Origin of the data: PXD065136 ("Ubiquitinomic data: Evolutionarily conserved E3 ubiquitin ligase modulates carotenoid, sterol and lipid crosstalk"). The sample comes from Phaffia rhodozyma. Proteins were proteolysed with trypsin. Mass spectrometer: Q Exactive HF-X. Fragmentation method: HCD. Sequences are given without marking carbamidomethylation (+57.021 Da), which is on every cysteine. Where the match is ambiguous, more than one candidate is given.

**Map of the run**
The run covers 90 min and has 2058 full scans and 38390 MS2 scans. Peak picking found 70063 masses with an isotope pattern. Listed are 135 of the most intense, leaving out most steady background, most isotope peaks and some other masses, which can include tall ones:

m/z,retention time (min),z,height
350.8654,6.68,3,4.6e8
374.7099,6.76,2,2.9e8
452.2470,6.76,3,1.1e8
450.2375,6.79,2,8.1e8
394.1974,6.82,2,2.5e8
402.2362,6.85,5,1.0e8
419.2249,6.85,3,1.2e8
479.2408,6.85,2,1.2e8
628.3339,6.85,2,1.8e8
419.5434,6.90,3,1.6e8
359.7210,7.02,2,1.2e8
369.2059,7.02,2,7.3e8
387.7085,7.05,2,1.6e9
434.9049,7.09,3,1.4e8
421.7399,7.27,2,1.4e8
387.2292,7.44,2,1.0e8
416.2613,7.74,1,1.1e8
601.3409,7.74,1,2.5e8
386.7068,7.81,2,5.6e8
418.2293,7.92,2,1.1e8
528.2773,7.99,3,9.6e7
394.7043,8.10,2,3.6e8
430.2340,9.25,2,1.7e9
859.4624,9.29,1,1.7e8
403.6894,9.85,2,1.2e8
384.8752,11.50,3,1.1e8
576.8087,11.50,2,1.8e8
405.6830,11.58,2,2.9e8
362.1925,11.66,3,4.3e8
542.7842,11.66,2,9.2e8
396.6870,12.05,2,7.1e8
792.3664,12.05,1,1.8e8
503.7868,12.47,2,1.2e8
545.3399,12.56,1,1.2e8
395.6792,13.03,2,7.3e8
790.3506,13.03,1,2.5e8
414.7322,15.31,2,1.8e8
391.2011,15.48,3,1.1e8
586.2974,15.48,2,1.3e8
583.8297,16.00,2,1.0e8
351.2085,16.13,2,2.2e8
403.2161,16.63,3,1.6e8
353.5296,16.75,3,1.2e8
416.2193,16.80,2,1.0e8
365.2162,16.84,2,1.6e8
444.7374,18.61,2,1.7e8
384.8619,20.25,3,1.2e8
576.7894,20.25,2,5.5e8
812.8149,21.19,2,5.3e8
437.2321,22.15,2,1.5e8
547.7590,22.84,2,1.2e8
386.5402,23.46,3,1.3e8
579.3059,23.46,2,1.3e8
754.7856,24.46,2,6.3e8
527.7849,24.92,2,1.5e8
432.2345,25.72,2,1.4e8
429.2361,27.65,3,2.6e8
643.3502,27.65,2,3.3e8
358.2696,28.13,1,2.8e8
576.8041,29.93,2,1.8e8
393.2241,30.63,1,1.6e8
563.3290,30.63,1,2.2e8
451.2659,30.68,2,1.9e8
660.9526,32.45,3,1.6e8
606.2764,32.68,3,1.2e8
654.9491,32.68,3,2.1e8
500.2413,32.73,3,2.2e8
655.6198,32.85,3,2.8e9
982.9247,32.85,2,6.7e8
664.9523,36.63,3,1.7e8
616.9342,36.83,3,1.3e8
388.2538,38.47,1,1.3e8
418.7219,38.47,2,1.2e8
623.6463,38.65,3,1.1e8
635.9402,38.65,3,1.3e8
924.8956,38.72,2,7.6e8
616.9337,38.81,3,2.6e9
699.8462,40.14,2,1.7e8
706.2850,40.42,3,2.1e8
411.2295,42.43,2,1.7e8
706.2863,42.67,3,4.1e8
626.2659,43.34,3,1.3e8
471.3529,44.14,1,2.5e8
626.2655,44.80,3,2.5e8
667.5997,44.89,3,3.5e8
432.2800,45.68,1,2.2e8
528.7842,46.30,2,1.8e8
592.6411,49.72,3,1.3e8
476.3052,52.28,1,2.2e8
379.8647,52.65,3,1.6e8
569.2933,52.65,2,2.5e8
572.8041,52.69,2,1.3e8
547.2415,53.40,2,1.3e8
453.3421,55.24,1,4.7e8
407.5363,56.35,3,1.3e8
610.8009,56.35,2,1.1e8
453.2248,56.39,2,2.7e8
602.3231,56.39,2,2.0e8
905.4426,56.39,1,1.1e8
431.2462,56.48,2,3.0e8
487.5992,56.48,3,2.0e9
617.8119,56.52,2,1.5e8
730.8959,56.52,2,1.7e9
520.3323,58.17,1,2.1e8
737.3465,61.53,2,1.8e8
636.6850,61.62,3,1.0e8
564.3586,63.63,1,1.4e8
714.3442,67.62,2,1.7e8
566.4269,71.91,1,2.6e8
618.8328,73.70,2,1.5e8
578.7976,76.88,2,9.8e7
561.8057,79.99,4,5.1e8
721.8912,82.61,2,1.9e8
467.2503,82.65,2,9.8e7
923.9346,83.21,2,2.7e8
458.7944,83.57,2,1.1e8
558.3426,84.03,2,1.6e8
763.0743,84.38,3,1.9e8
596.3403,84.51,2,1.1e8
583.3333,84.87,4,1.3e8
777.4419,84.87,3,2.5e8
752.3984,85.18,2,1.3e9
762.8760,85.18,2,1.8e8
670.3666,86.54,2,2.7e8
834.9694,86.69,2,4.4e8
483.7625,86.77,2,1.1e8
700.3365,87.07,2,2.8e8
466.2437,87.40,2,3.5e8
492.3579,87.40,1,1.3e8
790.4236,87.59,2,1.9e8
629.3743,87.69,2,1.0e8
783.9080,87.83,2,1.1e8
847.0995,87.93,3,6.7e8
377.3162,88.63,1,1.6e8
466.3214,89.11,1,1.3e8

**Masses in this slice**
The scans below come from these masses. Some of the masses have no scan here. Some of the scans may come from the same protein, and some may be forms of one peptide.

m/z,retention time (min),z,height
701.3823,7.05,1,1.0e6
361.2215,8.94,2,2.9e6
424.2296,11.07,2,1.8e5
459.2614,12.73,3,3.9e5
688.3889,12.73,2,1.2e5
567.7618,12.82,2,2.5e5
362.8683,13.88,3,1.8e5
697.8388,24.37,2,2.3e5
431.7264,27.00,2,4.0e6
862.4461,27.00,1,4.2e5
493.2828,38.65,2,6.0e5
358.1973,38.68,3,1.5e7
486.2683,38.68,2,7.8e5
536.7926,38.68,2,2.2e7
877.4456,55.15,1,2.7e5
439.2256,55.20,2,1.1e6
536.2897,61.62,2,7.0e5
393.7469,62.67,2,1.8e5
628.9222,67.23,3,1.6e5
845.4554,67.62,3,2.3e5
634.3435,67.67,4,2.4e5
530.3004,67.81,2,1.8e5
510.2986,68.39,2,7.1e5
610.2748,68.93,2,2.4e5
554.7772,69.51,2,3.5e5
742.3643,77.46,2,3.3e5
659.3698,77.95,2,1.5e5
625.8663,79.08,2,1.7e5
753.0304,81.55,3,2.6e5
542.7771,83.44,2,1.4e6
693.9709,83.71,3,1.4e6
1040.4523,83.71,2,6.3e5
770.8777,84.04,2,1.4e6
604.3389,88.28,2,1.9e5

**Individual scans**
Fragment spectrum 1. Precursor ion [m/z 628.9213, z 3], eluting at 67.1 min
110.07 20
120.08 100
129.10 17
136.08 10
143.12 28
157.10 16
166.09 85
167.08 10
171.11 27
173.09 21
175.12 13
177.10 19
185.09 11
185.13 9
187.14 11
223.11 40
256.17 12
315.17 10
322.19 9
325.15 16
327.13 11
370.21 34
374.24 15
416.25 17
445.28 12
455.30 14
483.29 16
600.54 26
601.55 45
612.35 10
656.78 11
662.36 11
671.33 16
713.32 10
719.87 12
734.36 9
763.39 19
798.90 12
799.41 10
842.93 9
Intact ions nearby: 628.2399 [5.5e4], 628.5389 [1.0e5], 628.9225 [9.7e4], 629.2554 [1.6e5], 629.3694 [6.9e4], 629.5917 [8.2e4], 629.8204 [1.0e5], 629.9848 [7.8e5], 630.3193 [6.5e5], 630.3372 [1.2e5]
Ion assignments: nothing assigned
Best match: no peptide assigned

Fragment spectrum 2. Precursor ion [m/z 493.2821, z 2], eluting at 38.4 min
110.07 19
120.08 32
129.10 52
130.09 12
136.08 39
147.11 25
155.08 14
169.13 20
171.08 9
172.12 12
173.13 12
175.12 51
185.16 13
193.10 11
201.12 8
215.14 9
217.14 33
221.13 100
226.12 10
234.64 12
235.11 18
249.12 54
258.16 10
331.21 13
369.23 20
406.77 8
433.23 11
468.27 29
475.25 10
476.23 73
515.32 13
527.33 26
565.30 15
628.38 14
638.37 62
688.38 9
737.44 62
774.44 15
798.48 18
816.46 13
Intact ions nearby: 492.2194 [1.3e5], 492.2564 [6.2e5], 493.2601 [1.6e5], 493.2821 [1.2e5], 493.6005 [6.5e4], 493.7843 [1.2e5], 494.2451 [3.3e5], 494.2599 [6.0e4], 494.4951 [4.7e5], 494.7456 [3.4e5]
Ion assignments: Imm-H = 110.07 | Imm-F = 120.08 | y1 = 175.12 | a2 = 221.13 | y4++ = 234.64 | b2 = 249.12 | y3 = 331.21 | y7++ = 369.23 | y4 = 468.27 | y6 = 638.37 | y7 = 737.44
Best match: TFVGIHGVR
Estimated probability: 99%
Next best: -
From: Arf3-interacting protein 1, N-terminal domain (A0A0F7SP26, Phaffia rhodozyma)

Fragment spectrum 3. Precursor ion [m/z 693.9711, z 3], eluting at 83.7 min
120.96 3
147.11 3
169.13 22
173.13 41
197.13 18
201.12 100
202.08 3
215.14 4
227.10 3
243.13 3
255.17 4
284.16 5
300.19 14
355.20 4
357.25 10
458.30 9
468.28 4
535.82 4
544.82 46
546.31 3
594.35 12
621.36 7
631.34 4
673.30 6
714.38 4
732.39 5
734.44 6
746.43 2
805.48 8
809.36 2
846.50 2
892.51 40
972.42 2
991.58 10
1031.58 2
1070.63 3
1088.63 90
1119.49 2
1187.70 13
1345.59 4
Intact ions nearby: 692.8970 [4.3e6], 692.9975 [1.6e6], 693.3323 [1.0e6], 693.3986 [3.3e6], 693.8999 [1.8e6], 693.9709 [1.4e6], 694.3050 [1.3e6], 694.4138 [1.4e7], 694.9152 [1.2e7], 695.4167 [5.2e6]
Ion assignments: y1 = 147.11 | b3 = 202.08 | y10++ = 673.30 | y6 = 809.36 | y7 = 972.42 | y8 = 1119.49 | y10 = 1345.59
Best match: GGSMMASLPEFYTYCHTK
Estimated probability: 90%
Next best: -
From: Actin-related protein 3 (A0A0F7SR50, Phaffia rhodozyma)

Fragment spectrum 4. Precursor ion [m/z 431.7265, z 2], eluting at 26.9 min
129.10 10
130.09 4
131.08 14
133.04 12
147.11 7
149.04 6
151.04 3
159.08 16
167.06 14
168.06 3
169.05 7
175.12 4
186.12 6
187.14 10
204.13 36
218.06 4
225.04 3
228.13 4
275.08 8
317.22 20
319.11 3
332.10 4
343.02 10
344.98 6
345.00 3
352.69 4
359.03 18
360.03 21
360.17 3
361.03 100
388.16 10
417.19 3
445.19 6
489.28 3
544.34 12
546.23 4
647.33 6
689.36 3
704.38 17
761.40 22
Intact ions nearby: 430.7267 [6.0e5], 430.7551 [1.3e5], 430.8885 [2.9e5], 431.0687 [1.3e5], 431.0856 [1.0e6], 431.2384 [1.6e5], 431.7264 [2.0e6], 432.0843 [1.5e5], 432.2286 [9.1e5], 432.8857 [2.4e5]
Ion assignments: y1-H2O = 129.10 | y1-NH3 = 130.09 | a2 = 131.08 | Imm-C(cam) = 133.04 | y1 = 147.11 | b2 = 159.08 | y2-H2O = 186.12 | y2 = 204.13 | y3 = 317.22 | b3 = 319.11 | internal GCN = 332.10 | y6++ = 352.69 | internal CNI = 388.16 | internal GCNI = 445.19 | y5 = 544.34 | b5 = 546.23 | y6 = 704.38 | y7 = 761.40
Best match: TGCNILGK
Estimated probability: 99%
Next best: -
From: Cysteine synthase 1 (A0A0F7SJ35, Phaffia rhodozyma)

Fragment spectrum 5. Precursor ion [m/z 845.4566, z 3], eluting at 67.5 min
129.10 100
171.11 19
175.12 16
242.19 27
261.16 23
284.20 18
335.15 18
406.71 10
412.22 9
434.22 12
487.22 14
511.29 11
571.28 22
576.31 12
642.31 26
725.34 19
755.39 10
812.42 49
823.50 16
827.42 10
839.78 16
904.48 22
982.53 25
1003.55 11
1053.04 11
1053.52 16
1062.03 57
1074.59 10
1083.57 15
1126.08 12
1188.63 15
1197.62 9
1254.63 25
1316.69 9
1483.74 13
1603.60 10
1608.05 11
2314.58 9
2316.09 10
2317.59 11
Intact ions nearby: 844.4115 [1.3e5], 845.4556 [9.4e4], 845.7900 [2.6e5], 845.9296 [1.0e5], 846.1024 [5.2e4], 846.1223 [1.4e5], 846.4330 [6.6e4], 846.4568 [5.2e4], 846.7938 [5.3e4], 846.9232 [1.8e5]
Ion assignments: b2 = 171.11 | y1 = 175.12 | internal IK = 242.19 | b3 = 284.20 | y2 = 335.15 | y7++ = 406.71 | internal PGGTV = 412.22 | y3 = 434.22 | internal PGGTVV = 511.29 | y4 = 571.28 | y5 = 642.31 | y6 = 755.39 | y7 = 812.42 | b9 = 823.50 | p-NH3+++ = 839.78 | y9 = 982.53 | y22-H2O++ = 1053.04 | y22-NH3++ = 1053.52 | y22++ = 1062.03 | y10 = 1083.57 | y23++ = 1126.08 | y11 = 1197.62 | y12 = 1254.63 | y15 = 1483.74
Best match: GLIKPGGTVVEGTAGNTGIGLAHVCR
Estimated probability: 99%
Next best: -
From: Cysteine synthase 1 (A0A0F7SJ35, Phaffia rhodozyma)

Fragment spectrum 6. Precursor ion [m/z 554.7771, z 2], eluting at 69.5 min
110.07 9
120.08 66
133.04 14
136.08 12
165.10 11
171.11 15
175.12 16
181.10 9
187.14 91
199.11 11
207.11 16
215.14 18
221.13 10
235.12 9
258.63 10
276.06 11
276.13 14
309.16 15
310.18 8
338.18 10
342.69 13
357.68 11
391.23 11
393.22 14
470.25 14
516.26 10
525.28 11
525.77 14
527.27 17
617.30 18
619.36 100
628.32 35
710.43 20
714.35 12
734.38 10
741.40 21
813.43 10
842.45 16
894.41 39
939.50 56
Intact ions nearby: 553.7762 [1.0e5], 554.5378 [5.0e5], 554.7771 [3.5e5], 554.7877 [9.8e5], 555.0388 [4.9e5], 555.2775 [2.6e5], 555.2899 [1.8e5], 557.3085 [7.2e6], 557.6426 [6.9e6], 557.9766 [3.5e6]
Ion assignments: Imm-F = 120.08 | Imm-C(cam) = 133.04 | y1 = 175.12 | a2 = 187.14 | b2 = 215.14 | internal CD = 276.06 | y5++ = 310.18 | y5 = 619.36 | y6 = 734.38 | y7 = 894.41
Best match: TLCDPFISR
Estimated probability: 99%
Next best: -
From: Nucleolar 27S pre-rRNA processing, Urb2/Npa2, C-terminal (A0A0F7SGD8, Phaffia rhodozyma)

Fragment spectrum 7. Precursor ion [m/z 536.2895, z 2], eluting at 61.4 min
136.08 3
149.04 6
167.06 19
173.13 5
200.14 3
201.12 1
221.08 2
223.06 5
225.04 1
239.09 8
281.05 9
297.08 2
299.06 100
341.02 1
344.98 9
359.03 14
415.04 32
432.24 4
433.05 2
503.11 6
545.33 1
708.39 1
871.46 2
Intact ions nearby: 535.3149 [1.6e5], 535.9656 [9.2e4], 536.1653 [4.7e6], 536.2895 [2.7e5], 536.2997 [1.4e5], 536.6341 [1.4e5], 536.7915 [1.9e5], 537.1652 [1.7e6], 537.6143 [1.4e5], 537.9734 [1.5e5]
Ion assignments: Imm-Y = 136.08 | a2 = 173.13 | b2 = 201.12 | y4 = 432.24 | y5 = 545.33 | y6 = 708.39 | y7 = 871.46
Best match: SLYYLPSTK
Estimated probability: 90%
Next best: -
From: histone deacetylase (A0A0F7SKQ2, Phaffia rhodozyma)

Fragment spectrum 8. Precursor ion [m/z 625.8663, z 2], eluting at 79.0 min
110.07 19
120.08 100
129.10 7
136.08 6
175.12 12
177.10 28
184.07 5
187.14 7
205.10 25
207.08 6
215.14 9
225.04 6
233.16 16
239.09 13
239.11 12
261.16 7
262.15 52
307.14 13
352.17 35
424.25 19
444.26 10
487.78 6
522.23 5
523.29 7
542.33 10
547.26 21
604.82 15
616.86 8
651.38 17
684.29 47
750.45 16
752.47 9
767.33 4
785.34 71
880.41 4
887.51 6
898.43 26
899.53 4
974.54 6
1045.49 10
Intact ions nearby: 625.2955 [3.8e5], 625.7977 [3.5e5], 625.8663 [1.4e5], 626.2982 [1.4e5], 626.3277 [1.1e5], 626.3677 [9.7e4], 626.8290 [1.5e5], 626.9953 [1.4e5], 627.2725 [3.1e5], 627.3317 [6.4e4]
Ion assignments: Imm-H = 110.07 | Imm-F = 120.08 | y1-H2O = 129.10 | b2 = 239.11 | y5 = 542.33 | p-H2O++ = 616.86 | y7 = 752.47 | y8 = 899.53
Best match: HTLFPLPLNAK
Estimated probability: 90%
Next best: -
From: Nucleolar 27S pre-rRNA processing, Urb2/Npa2, C-terminal (A0A0F7SGD8, Phaffia rhodozyma)
Probable co-eluting peptide: GFFLTGSYDSR (2+), giving y1 = 175.12 | b2 = 205.10 | y2 = 262.15 | b3 = 352.17 | y6 = 684.29 | y7 = 785.34 | y8 = 898.43 | y9 = 1045.49

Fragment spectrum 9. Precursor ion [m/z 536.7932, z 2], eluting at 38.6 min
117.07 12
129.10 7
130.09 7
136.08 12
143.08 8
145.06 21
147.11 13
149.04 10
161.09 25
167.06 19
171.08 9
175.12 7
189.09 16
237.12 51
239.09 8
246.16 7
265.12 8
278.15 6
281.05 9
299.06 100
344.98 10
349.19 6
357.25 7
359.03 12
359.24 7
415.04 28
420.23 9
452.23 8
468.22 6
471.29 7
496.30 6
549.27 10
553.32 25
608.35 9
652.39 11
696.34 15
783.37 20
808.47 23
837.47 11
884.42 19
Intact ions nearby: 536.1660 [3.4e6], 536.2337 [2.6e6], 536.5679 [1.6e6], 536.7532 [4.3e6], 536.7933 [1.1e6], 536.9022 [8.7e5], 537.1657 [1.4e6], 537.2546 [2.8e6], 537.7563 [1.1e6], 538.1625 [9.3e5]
Ion assignments: y1-H2O = 129.10 | y1-NH3 = 130.09 | Imm-Y = 136.08 | y1 = 147.11 | a2 = 237.12 | b2 = 265.12 | y3 = 357.25 | internal SLHN = 452.23 | y4 = 471.29 | y5 = 608.35 | y7 = 808.47
Best match: TYSLHNPIK
Estimated probability: 99%
Next best: -
From: Actin-related protein 3 (A0A0F7SR50, Phaffia rhodozyma)
Probable co-eluting peptide: TSTSFEAAMK (2+), giving b2 = 189.09 | y2 = 278.15 | y3 = 349.19 | y4 = 420.23 | y5 = 549.27 | y6 = 696.34 | y7 = 783.37 | y8 = 884.42

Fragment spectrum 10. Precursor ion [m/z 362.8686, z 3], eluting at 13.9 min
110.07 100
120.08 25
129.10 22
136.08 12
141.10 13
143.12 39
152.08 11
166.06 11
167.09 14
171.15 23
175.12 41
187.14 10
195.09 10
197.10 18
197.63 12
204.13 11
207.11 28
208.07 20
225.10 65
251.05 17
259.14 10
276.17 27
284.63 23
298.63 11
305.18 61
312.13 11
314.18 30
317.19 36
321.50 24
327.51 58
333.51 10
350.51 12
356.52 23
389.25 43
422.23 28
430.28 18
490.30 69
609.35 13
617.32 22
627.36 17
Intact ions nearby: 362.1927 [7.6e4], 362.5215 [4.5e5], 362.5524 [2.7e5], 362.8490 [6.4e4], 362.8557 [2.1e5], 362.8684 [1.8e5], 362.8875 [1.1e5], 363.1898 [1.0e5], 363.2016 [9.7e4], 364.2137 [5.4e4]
Ion assignments: y1-H2O = 129.10 | a2 = 143.12 | y2 = 204.13 | y3-H2O = 314.18 | y6 = 617.32
Best match: GLGK(gg)ADVQGK
Estimated probability: 60%
Next best: -
From: Cyp5139P1 (CYP5139P1, A0A221SAF5, Phaffia rhodozyma), if the peptide is right
Probable co-eluting peptide: SHSFHTLTR (3+), giving y1 = 175.12 | b2 = 225.10 | y2 = 276.17 | b3 = 312.13 | y3 = 389.25 | y4 = 490.30 | y5 = 627.36

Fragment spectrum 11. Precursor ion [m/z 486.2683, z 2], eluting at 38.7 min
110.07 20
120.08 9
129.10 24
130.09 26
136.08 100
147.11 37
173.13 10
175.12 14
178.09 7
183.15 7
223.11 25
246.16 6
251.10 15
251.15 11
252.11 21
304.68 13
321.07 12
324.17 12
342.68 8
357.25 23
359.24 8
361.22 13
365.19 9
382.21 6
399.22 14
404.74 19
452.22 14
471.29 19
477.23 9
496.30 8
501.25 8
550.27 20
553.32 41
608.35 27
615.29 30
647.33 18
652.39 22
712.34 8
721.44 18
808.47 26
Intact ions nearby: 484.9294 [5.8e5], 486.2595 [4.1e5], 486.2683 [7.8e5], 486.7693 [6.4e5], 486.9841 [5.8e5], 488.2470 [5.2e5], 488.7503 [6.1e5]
Against scan 9, the neutral mass is about 101.05 Da lighter. The two peak together, so the shorter may have broken off the longer in the ion source. Shared peaks include that scan's y1, y3, y4, y5 and y7.
Ion assignments: Imm-H = 110.07 | y1-H2O = 129.10 | y1-NH3 = 130.09 | Imm-Y = 136.08 | y1 = 147.11 | a2 = 223.11 | b2 = 251.10 | internal LH = 251.15 | internal HN = 252.11 | y5++ = 304.68 | y3 = 357.25 | y6++ = 361.22 | internal LHN = 365.19 | y7++ = 404.74 | internal SLHN = 452.22 | y4 = 471.29 | b4 = 501.25 | y5 = 608.35 | b5 = 615.29 | b6 = 712.34 | y6 = 721.44 | y7 = 808.47
Best match: YSLHNPIK
Estimated probability: 99%
Next best: -
From: Actin-related protein 3 (A0A0F7SR50, Phaffia rhodozyma)

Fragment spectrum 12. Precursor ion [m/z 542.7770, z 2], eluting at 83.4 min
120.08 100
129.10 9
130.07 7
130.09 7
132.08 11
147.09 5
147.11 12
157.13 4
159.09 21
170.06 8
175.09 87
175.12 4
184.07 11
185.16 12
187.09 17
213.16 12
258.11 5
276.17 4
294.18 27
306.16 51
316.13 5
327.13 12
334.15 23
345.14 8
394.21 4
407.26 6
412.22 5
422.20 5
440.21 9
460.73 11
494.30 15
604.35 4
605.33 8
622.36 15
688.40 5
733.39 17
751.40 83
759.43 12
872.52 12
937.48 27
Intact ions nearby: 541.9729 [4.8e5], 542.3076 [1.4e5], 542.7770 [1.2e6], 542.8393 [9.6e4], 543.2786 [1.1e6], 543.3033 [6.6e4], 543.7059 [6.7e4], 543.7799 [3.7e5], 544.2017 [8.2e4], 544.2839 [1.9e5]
Ion assignments: Imm-F = 120.08 | y1-H2O = 129.10 | y1-NH3 = 130.09 | y1 = 147.11 | Imm-W = 159.09 | internal EQ = 258.11 | y2-H2O = 276.17 | y2 = 294.18 | a2 = 306.16 | internal WE = 316.13 | internal EQS-H2O = 327.13 | b2 = 334.15 | internal EQS = 345.14 | y3 = 407.26 | y7-NH3++ = 460.73 | y4 = 494.30 | y5-H2O = 604.35 | y5-NH3 = 605.33 | y5 = 622.36 | y6-H2O = 733.39 | y6 = 751.40 | y7 = 937.48
Best match: FWEQSIFK
Estimated probability: 99%
Next best: -
From: Actin-related protein 3 (A0A0F7SR50, Phaffia rhodozyma)

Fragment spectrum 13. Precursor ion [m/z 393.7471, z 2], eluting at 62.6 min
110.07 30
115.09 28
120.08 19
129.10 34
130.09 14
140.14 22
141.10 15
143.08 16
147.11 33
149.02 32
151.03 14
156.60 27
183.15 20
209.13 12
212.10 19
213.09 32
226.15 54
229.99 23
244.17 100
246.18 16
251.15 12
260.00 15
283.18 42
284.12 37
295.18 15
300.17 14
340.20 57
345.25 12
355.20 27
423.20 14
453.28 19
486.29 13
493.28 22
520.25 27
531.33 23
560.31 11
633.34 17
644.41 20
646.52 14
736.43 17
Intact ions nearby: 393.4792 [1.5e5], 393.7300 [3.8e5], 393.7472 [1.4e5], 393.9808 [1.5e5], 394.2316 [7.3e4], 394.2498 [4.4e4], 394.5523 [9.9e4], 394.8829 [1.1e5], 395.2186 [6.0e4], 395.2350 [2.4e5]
Ion assignments: a2 = 115.09 | y1-H2O = 129.10 | y1-NH3 = 130.09 | b2 = 143.08 | y1 = 147.11 | y2 = 246.18 | y3 = 345.25 | y4 = 531.33 | y5 = 644.41
Best match: AALWVVK
Estimated probability: 99%
Next best: -
From: Cysteine synthase 1 (A0A0F7SJ35, Phaffia rhodozyma)

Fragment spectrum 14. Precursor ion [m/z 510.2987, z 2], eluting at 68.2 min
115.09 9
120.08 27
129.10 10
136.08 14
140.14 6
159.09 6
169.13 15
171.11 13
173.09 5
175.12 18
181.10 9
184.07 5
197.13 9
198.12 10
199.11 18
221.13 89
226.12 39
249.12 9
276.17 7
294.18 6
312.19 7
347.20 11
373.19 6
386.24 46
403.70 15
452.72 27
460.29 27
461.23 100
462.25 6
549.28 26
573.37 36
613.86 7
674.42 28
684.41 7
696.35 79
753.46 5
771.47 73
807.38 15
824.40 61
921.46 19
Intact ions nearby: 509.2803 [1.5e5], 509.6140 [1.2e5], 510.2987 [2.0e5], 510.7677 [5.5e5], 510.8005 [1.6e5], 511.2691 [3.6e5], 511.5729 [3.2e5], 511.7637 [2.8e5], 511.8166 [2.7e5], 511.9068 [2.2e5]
Ion assignments: Imm-F = 120.08 | internal PT-CO = 171.11 | internal AT = 173.09 | y1 = 175.12 | internal PT-H2O = 181.10 | internal PT = 199.11 | a2 = 221.13 | b2 = 249.12 | y2 = 276.17 | internal PTI-H2O = 294.18 | internal PTI = 312.19 | y3 = 347.20 | y7++ = 386.24 | y4 = 460.29 | y5 = 573.37 | y6 = 674.42 | y7-H2O = 753.46 | y7 = 771.47
Best match: TFPTIIATR
Estimated probability: 99%
Next best: -
From: Actin-related protein 3 (A0A0F7SR50, Phaffia rhodozyma)

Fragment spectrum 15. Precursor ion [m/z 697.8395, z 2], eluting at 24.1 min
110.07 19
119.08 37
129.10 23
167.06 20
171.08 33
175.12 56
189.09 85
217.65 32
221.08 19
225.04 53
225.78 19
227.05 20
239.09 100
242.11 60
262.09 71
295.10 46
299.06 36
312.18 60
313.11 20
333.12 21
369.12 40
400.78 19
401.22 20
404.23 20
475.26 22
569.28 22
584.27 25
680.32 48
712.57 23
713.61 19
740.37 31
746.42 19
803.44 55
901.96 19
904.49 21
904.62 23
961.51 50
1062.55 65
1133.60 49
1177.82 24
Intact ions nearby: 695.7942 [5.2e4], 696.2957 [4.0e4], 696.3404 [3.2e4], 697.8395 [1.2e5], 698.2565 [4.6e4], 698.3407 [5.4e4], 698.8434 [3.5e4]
Ion assignments: y1 = 175.12 | b2 = 262.09 | b3 = 333.12 | y4 = 404.23 | y5 = 475.26 | y8 = 746.42 | y9 = 803.44 | y10 = 904.49 | y11 = 961.51 | y12 = 1062.55 | y13 = 1133.60
Best match: TCATGTGGTLAGTAR
Estimated probability: 99%
Next best: -
From: Cysteine synthase 1 (A0A0F7SJ35, Phaffia rhodozyma)

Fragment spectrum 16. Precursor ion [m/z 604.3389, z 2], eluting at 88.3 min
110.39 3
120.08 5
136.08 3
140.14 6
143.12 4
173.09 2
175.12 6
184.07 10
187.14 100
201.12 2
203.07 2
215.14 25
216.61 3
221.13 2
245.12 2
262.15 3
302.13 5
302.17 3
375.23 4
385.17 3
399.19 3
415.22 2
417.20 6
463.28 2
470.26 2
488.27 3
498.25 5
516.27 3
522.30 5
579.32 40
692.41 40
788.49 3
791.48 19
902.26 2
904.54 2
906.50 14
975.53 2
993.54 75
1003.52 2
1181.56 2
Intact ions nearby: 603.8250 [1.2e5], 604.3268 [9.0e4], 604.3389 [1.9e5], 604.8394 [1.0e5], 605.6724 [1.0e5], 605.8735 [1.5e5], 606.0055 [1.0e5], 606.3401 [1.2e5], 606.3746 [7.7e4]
Ion assignments: Imm-F = 120.08 | y1 = 175.12 | a2 = 187.14 | internal LS = 201.12 | internal SD = 203.07 | b2 = 215.14 | y2-NH3 = 245.12 | y2 = 262.15 | internal SDV = 302.13 | b3 = 302.17 | y3 = 375.23 | b4-H2O = 399.19 | internal LSDV = 415.22 | b4 = 417.20 | y9-H2O++ = 488.27 | b5-H2O = 498.25 | b5 = 516.27 | y4 = 522.30 | y5 = 579.32 | y6 = 692.41 | y7 = 791.48 | y8 = 906.50 | y9-H2O = 975.53 | y9 = 993.54
Best match: TLSDVLGFISR
Estimated probability: 99%
Next best: -
From: Nucleolar 27S pre-rRNA processing, Urb2/Npa2, C-terminal (A0A0F7SGD8, Phaffia rhodozyma)

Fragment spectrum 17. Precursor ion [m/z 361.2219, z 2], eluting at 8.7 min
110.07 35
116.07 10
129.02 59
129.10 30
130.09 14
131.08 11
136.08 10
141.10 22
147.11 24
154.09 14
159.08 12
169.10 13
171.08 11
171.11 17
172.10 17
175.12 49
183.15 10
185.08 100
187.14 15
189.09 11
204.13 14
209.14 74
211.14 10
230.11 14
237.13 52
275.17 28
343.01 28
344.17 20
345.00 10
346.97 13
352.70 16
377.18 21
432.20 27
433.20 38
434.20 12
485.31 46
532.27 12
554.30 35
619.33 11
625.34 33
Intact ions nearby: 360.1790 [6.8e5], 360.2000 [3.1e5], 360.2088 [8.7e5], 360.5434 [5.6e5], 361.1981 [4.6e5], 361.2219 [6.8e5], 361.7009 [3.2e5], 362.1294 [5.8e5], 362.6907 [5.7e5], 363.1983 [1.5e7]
Ion assignments: Imm-H = 110.07 | y1-H2O = 129.10 | y1-NH3 = 130.09 | y1 = 147.11 | y2 = 204.13 | a2 = 209.14 | b2 = 237.13 | y3 = 275.17 | y5 = 485.31
Best match: HVPIAGK
Estimated probability: 98%
Next best: -
From: Actin-related protein 3 (A0A0F7SR50, Phaffia rhodozyma)

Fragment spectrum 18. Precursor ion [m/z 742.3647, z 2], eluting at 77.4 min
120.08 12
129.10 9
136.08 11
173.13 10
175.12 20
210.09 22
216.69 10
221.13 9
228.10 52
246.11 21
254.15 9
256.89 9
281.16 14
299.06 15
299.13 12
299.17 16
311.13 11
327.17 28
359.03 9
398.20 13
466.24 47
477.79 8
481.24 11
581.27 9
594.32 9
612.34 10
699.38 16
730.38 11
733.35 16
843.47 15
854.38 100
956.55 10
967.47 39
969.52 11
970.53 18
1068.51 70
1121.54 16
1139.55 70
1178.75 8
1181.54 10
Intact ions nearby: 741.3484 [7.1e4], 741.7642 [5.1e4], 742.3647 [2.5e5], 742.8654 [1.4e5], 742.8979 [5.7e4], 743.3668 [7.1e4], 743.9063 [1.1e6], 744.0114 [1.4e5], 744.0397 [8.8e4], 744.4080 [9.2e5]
Ion assignments: Imm-Y = 136.08 | y1 = 175.12 | b3-H2O = 228.10 | b3 = 246.11 | b4-H2O = 327.17 | b5-H2O = 398.20 | y4 = 466.24 | y5 = 581.27 | b7-H2O = 612.34 | y7 = 854.38 | y8 = 967.47 | y9 = 1068.51 | y10-H2O = 1121.54 | y10 = 1139.55
Best match: GSTVATILCDGAYR
Estimated probability: 99%
Next best: -
From: Cysteine synthase 1 (A0A0F7SJ35, Phaffia rhodozyma)

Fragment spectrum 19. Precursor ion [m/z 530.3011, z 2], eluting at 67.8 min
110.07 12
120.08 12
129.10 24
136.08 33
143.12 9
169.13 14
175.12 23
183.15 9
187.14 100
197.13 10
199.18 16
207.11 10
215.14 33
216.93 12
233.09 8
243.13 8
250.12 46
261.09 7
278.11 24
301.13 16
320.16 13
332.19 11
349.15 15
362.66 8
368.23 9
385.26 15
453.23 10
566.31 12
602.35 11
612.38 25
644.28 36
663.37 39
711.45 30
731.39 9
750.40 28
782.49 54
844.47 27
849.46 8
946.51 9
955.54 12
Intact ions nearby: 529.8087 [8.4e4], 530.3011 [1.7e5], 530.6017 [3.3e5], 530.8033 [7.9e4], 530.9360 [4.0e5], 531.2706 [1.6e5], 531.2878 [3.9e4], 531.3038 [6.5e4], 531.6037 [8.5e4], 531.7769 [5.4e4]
Ion assignments: Imm-Y = 136.08 | y1 = 175.12 | a2 = 250.12 | b2-NH3 = 261.09 | b2 = 278.11 | b3 = 349.15 | y3-NH3 = 368.23 | y3 = 385.26 | y5 = 612.38 | y6 = 711.45 | y7 = 782.49
Best match: NYAVNIPLR
Estimated probability: 99%
Next best: -
From: histone deacetylase (A0A0F7SKQ2, Phaffia rhodozyma)

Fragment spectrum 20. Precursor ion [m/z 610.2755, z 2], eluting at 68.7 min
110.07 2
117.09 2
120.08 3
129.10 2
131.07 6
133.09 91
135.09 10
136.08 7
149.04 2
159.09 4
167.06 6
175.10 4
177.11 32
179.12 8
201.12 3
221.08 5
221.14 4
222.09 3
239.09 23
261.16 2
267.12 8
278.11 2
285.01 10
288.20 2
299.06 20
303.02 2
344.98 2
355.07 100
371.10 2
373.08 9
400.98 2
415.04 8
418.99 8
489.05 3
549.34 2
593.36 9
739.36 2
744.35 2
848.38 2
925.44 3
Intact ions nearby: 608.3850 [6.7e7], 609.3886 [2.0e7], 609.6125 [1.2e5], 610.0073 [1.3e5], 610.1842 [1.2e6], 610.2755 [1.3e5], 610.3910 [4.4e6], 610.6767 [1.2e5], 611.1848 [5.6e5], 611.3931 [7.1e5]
Ion assignments: y1-H2O = 129.10 | Imm-Y = 136.08 | Imm-W = 159.09 | y2 = 261.16 | a2 = 267.12 | y6 = 739.36 | y7 = 925.44
Best match: MYWYDTVNK
Estimated probability: 90%
Next best: -
From: Spliceosomal protein FBP11/Splicing factor PRP40 (A0A0F7SSH0, Phaffia rhodozyma)

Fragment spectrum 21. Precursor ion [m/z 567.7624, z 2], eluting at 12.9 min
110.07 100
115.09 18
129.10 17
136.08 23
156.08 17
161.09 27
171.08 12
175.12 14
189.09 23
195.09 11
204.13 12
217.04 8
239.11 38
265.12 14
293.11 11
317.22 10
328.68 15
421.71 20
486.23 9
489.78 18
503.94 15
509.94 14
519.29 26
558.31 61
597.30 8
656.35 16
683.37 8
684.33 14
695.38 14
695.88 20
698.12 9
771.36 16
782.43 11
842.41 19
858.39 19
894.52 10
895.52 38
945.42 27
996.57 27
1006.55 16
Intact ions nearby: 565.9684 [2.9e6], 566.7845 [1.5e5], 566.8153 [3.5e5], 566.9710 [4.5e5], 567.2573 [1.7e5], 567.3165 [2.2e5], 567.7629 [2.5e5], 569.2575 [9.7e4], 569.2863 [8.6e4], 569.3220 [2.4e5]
Ion assignments: Imm-H = 110.07 | Imm-Y = 136.08 | y1 = 175.12 | a2 = 265.12 | b2 = 293.11 | y6++ = 328.68 | y8++ = 421.71 | y9++ = 486.23 | y5 = 519.29 | y6 = 656.35 | y8 = 842.41
Best match: YEGEHSVTGR
Estimated probability: 99%
Next best: -
From: Actin-related protein 3 (A0A0F7SR50, Phaffia rhodozyma)

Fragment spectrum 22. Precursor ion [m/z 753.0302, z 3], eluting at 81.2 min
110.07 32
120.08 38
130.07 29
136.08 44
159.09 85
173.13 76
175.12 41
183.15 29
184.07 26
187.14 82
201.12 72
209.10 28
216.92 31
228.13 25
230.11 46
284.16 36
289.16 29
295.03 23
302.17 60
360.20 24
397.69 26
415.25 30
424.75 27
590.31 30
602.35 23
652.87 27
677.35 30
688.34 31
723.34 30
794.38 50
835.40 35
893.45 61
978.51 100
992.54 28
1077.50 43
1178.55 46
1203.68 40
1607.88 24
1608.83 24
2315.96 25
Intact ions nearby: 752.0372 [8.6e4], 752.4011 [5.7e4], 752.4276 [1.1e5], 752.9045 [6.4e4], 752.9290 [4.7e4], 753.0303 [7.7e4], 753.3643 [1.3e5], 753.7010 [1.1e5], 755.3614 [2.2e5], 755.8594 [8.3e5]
Ion assignments: Imm-H = 110.07 | Imm-F = 120.08 | Imm-W = 159.09 | y1 = 175.12 | b2 = 209.10 | internal AAS = 230.11 | y2 = 289.16 | y3 = 360.20 | b8++ = 397.69 | y6 = 688.34 | b7 = 723.34 | b8 = 794.38 | y7 = 835.40 | b9 = 893.45 | y9 = 1077.50 | y10 = 1178.55
Best match: HAASLENAVWTNQFDNVANR
Estimated probability: 99%
Next best: -
From: Cysteine synthase 1 (A0A0F7SJ35, Phaffia rhodozyma)

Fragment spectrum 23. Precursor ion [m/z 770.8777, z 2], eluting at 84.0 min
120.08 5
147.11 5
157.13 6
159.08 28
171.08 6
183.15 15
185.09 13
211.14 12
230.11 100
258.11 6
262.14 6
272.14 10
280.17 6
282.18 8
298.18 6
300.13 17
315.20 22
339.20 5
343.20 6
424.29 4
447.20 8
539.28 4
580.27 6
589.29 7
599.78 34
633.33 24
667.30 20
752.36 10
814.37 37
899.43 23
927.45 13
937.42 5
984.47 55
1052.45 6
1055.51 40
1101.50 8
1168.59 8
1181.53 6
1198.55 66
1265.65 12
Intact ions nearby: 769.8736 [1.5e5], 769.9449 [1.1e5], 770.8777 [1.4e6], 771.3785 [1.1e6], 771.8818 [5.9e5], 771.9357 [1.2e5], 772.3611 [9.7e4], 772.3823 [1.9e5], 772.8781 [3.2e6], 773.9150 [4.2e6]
Ion assignments: Imm-F = 120.08 | b2-H2O = 171.08 | b3-H2O = 258.11 | internal SPL-H2O = 280.17 | internal PLA = 282.18 | internal SPL = 298.18 | internal PLAG = 339.20 | b6-H2O = 539.28 | y6 = 580.27 | y13++ = 633.33 | y7 = 667.30 | y8 = 814.37 | y9 = 927.45 | y10 = 984.47 | y11 = 1055.51 | y12 = 1168.59 | y13 = 1265.65
Best match: TSSPLAGLFSSSSSGR
Estimated probability: 90%
Next best: -
From: Uncharacterized protein (A0A0F7SVK8, Phaffia rhodozyma)

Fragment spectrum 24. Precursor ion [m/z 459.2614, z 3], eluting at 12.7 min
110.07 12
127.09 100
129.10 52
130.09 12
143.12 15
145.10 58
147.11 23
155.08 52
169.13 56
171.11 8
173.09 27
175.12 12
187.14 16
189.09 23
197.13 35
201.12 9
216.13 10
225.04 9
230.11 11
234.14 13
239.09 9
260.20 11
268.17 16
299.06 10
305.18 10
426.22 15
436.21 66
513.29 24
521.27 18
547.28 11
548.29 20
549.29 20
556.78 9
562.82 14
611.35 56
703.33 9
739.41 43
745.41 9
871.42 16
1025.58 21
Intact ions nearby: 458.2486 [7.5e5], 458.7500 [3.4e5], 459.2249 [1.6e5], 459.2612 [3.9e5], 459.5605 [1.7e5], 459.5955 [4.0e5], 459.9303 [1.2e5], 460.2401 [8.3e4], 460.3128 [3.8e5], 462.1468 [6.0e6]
Ion assignments: Imm-H = 110.07 | a2 = 127.09 | y1-H2O = 129.10 | y1-NH3 = 130.09 | internal VA-CO = 143.12 | y1 = 147.11 | b2 = 155.08 | internal PV-CO = 169.13 | internal VA = 171.11 | internal PV = 197.13 | y4-NH3++ = 201.12 | y2-H2O = 216.13 | y2 = 234.14 | internal PVA = 268.17 | y3 = 305.18 | y10++ = 513.29 | y11++ = 562.82 | y12++ = 611.35 | y7 = 739.41 | y10 = 1025.58
Best match: GPPVASKPSHLASK
Estimated probability: 99%
Next best: -
From: Actin-related protein 3 (A0A0F7SR50, Phaffia rhodozyma)

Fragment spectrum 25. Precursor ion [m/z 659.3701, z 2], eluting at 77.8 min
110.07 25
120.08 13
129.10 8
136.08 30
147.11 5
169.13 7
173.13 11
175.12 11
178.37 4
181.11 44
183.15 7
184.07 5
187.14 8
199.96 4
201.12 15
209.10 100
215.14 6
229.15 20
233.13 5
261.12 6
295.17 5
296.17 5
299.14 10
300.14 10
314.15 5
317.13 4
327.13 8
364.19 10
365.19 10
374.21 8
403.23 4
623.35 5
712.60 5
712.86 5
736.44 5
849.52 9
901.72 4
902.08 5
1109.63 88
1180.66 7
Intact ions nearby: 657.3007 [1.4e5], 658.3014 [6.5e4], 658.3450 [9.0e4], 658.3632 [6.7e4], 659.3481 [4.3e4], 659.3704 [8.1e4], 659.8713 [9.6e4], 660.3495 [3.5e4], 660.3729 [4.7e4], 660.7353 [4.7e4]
Ion assignments: Imm-H = 110.07 | Imm-Y = 136.08 | y1 = 175.12 | a2 = 181.11 | b2 = 209.10 | internal PY-CO = 233.13 | internal PY = 261.12 | internal PYL = 374.21 | y5 = 623.35 | y6 = 736.44 | y7 = 849.52 | y9 = 1109.63 | y10 = 1180.66
Best match: HAPYLLLAYTR
Estimated probability: 99%
Next best: -
From: Nucleolar 27S pre-rRNA processing, Urb2/Npa2, C-terminal (A0A0F7SGD8, Phaffia rhodozyma)

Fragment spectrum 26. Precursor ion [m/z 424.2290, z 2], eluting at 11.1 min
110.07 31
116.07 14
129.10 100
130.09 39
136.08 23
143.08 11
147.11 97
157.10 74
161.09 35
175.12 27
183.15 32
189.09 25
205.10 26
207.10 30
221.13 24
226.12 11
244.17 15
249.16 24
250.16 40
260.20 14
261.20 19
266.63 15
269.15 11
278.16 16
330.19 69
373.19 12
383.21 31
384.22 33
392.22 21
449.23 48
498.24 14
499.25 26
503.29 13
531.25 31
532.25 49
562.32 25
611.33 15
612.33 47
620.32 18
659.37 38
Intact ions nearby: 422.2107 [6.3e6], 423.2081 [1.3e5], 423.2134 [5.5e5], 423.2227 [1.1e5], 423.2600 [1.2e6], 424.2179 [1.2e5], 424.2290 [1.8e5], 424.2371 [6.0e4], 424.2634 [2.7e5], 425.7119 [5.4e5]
Ion assignments: y1-H2O = 129.10 | y1-NH3 = 130.09 | y1 = 147.11 | a2 = 161.09 | b2 = 189.09 | y7++ = 330.19 | y4 = 392.22 | y5 = 449.23 | y6 = 562.32 | y7 = 659.37
Best match: TSPIGSASK
Estimated probability: 90%
Next best: -
From: Uncharacterized protein (A0A0F7SM85, Phaffia rhodozyma)

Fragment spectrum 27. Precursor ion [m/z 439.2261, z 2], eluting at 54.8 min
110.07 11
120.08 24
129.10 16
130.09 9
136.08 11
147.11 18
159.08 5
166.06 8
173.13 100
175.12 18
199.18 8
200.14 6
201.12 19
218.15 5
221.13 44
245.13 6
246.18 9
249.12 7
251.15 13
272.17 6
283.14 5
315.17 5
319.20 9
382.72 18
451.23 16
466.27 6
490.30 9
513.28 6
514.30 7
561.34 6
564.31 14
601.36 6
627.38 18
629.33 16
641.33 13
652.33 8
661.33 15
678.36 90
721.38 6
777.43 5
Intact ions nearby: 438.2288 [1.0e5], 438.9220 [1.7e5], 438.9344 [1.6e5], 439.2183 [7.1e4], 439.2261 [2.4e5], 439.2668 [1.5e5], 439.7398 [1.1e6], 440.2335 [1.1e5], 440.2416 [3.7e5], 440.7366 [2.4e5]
Ion assignments: Imm-F = 120.08 | y1-H2O = 129.10 | y1-NH3 = 130.09 | Imm-Y = 136.08 | y1 = 147.11 | y2-H2O = 200.14 | y2-NH3 = 201.12 | y2 = 218.15 | a2 = 221.13 | b2 = 249.12 | y5++ = 315.17 | y3 = 319.20 | y4 = 466.27 | y5 = 629.33
Best match: TFYFTAK
Estimated probability: 99%
Next best: -
From: Uncharacterized protein (A0A0F7SVK8, Phaffia rhodozyma)
Probable co-eluting peptide: LRQDAGIAPFVK (3+), giving y2 = 246.18 | y4 = 490.30 | b4 = 513.28 | y5 = 561.34 | b6 = 641.33

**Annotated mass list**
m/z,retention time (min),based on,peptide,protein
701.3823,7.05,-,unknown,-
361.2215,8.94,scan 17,HVPIAGK,Actin-related protein 3 (A0A0F7SR50)
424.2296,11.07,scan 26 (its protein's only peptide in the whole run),TSPIGSASK,Uncharacterized protein (A0A0F7SM85) (rests on one peptide)
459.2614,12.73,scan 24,GPPVASKPSHLASK,Actin-related protein 3 (A0A0F7SR50)
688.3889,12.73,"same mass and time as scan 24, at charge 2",GPPVASKPSHLASK,Actin-related protein 3 (A0A0F7SR50)
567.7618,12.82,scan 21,YEGEHSVTGR,Actin-related protein 3 (A0A0F7SR50)
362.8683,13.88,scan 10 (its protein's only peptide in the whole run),GLGK(gg)ADVQGK (uncertain),"Cyp5139P1 (A0A221SAF5), if the peptide is right (rests on one peptide)"
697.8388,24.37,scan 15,TCATGTGGTLAGTAR,Cysteine synthase 1 (A0A0F7SJ35)
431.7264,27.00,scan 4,TGCNILGK,Cysteine synthase 1 (A0A0F7SJ35)
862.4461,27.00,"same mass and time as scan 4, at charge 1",TGCNILGK,Cysteine synthase 1 (A0A0F7SJ35)
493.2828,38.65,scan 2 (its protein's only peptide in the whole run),TFVGIHGVR,"Arf3-interacting protein 1, N-terminal domain (A0A0F7SP26) (rests on one peptide)"
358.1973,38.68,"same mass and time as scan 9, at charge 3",TYSLHNPIK,Actin-related protein 3 (A0A0F7SR50)
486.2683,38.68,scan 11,YSLHNPIK,Actin-related protein 3 (A0A0F7SR50)
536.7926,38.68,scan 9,TYSLHNPIK,Actin-related protein 3 (A0A0F7SR50)
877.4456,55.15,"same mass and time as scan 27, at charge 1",TFYFTAK,Uncharacterized protein (A0A0F7SVK8)
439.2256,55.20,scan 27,TFYFTAK,Uncharacterized protein (A0A0F7SVK8)
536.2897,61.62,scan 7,SLYYLPSTK,histone deacetylase (A0A0F7SKQ2)
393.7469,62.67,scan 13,AALWVVK,Cysteine synthase 1 (A0A0F7SJ35)
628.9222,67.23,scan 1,unknown,-
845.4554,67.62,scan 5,GLIKPGGTVVEGTAGNTGIGLAHVCR,Cysteine synthase 1 (A0A0F7SJ35)
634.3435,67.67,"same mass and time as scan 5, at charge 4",GLIKPGGTVVEGTAGNTGIGLAHVCR,Cysteine synthase 1 (A0A0F7SJ35)
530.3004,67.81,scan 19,NYAVNIPLR,histone deacetylase (A0A0F7SKQ2)
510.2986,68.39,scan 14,TFPTIIATR,Actin-related protein 3 (A0A0F7SR50)
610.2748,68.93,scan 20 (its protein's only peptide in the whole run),MYWYDTVNK,Spliceosomal protein FBP11/Splicing factor PRP40 (A0A0F7SSH0) (rests on one peptide)
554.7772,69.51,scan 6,TLCDPFISR,"Nucleolar 27S pre-rRNA processing, Urb2/Npa2, C-terminal (A0A0F7SGD8)"
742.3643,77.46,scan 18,GSTVATILCDGAYR,Cysteine synthase 1 (A0A0F7SJ35)
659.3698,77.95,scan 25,HAPYLLLAYTR,"Nucleolar 27S pre-rRNA processing, Urb2/Npa2, C-terminal (A0A0F7SGD8)"
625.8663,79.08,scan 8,HTLFPLPLNAK,"Nucleolar 27S pre-rRNA processing, Urb2/Npa2, C-terminal (A0A0F7SGD8)"
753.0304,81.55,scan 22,HAASLENAVWTNQFDNVANR,Cysteine synthase 1 (A0A0F7SJ35)
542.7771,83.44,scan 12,FWEQSIFK,Actin-related protein 3 (A0A0F7SR50)
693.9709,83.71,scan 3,GGSMMASLPEFYTYCHTK,Actin-related protein 3 (A0A0F7SR50)
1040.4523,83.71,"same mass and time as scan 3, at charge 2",GGSMMASLPEFYTYCHTK,Actin-related protein 3 (A0A0F7SR50)
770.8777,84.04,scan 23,TSSPLAGLFSSSSSGR,Uncharacterized protein (A0A0F7SVK8)
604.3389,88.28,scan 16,TLSDVLGFISR,"Nucleolar 27S pre-rRNA processing, Urb2/Npa2, C-terminal (A0A0F7SGD8)"

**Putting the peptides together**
- Scans 3, 9, 11, 12, 14, 17, 21 and 24: 8 peptides of Actin-related protein 3 (A0A0F7SR50, Phaffia rhodozyma). These scans cover residues 29-37, 48-61, 81-89, 102-109, 201-207, 267-276 and 391-408 of its 429 residues.
- Scans 4, 5, 13, 15, 18 and 22: 6 peptides of Cysteine synthase 1 (A0A0F7SJ35, Phaffia rhodozyma). These scans cover residues 53-60, 74-80, 86-111, 161-180, 204-218 and 326-339 of its 370 residues.
- Scans 6, 8, 16 and 25: 4 peptides of Nucleolar 27S pre-rRNA processing, Urb2/Npa2, C-terminal (A0A0F7SGD8, Phaffia rhodozyma). These scans cover residues 381-391, 499-507, 787-797 and 1487-1497 of its 1563 residues.
- Scans 7 and 19: 2 peptides of histone deacetylase (A0A0F7SKQ2, Phaffia rhodozyma). These scans cover residues 238-246 and 576-584 of its 708 residues.
- Scans 23 and 27: 2 peptides of Uncharacterized protein (A0A0F7SVK8, Phaffia rhodozyma). These scans cover residues 68-74 and 149-164 of its 238 residues.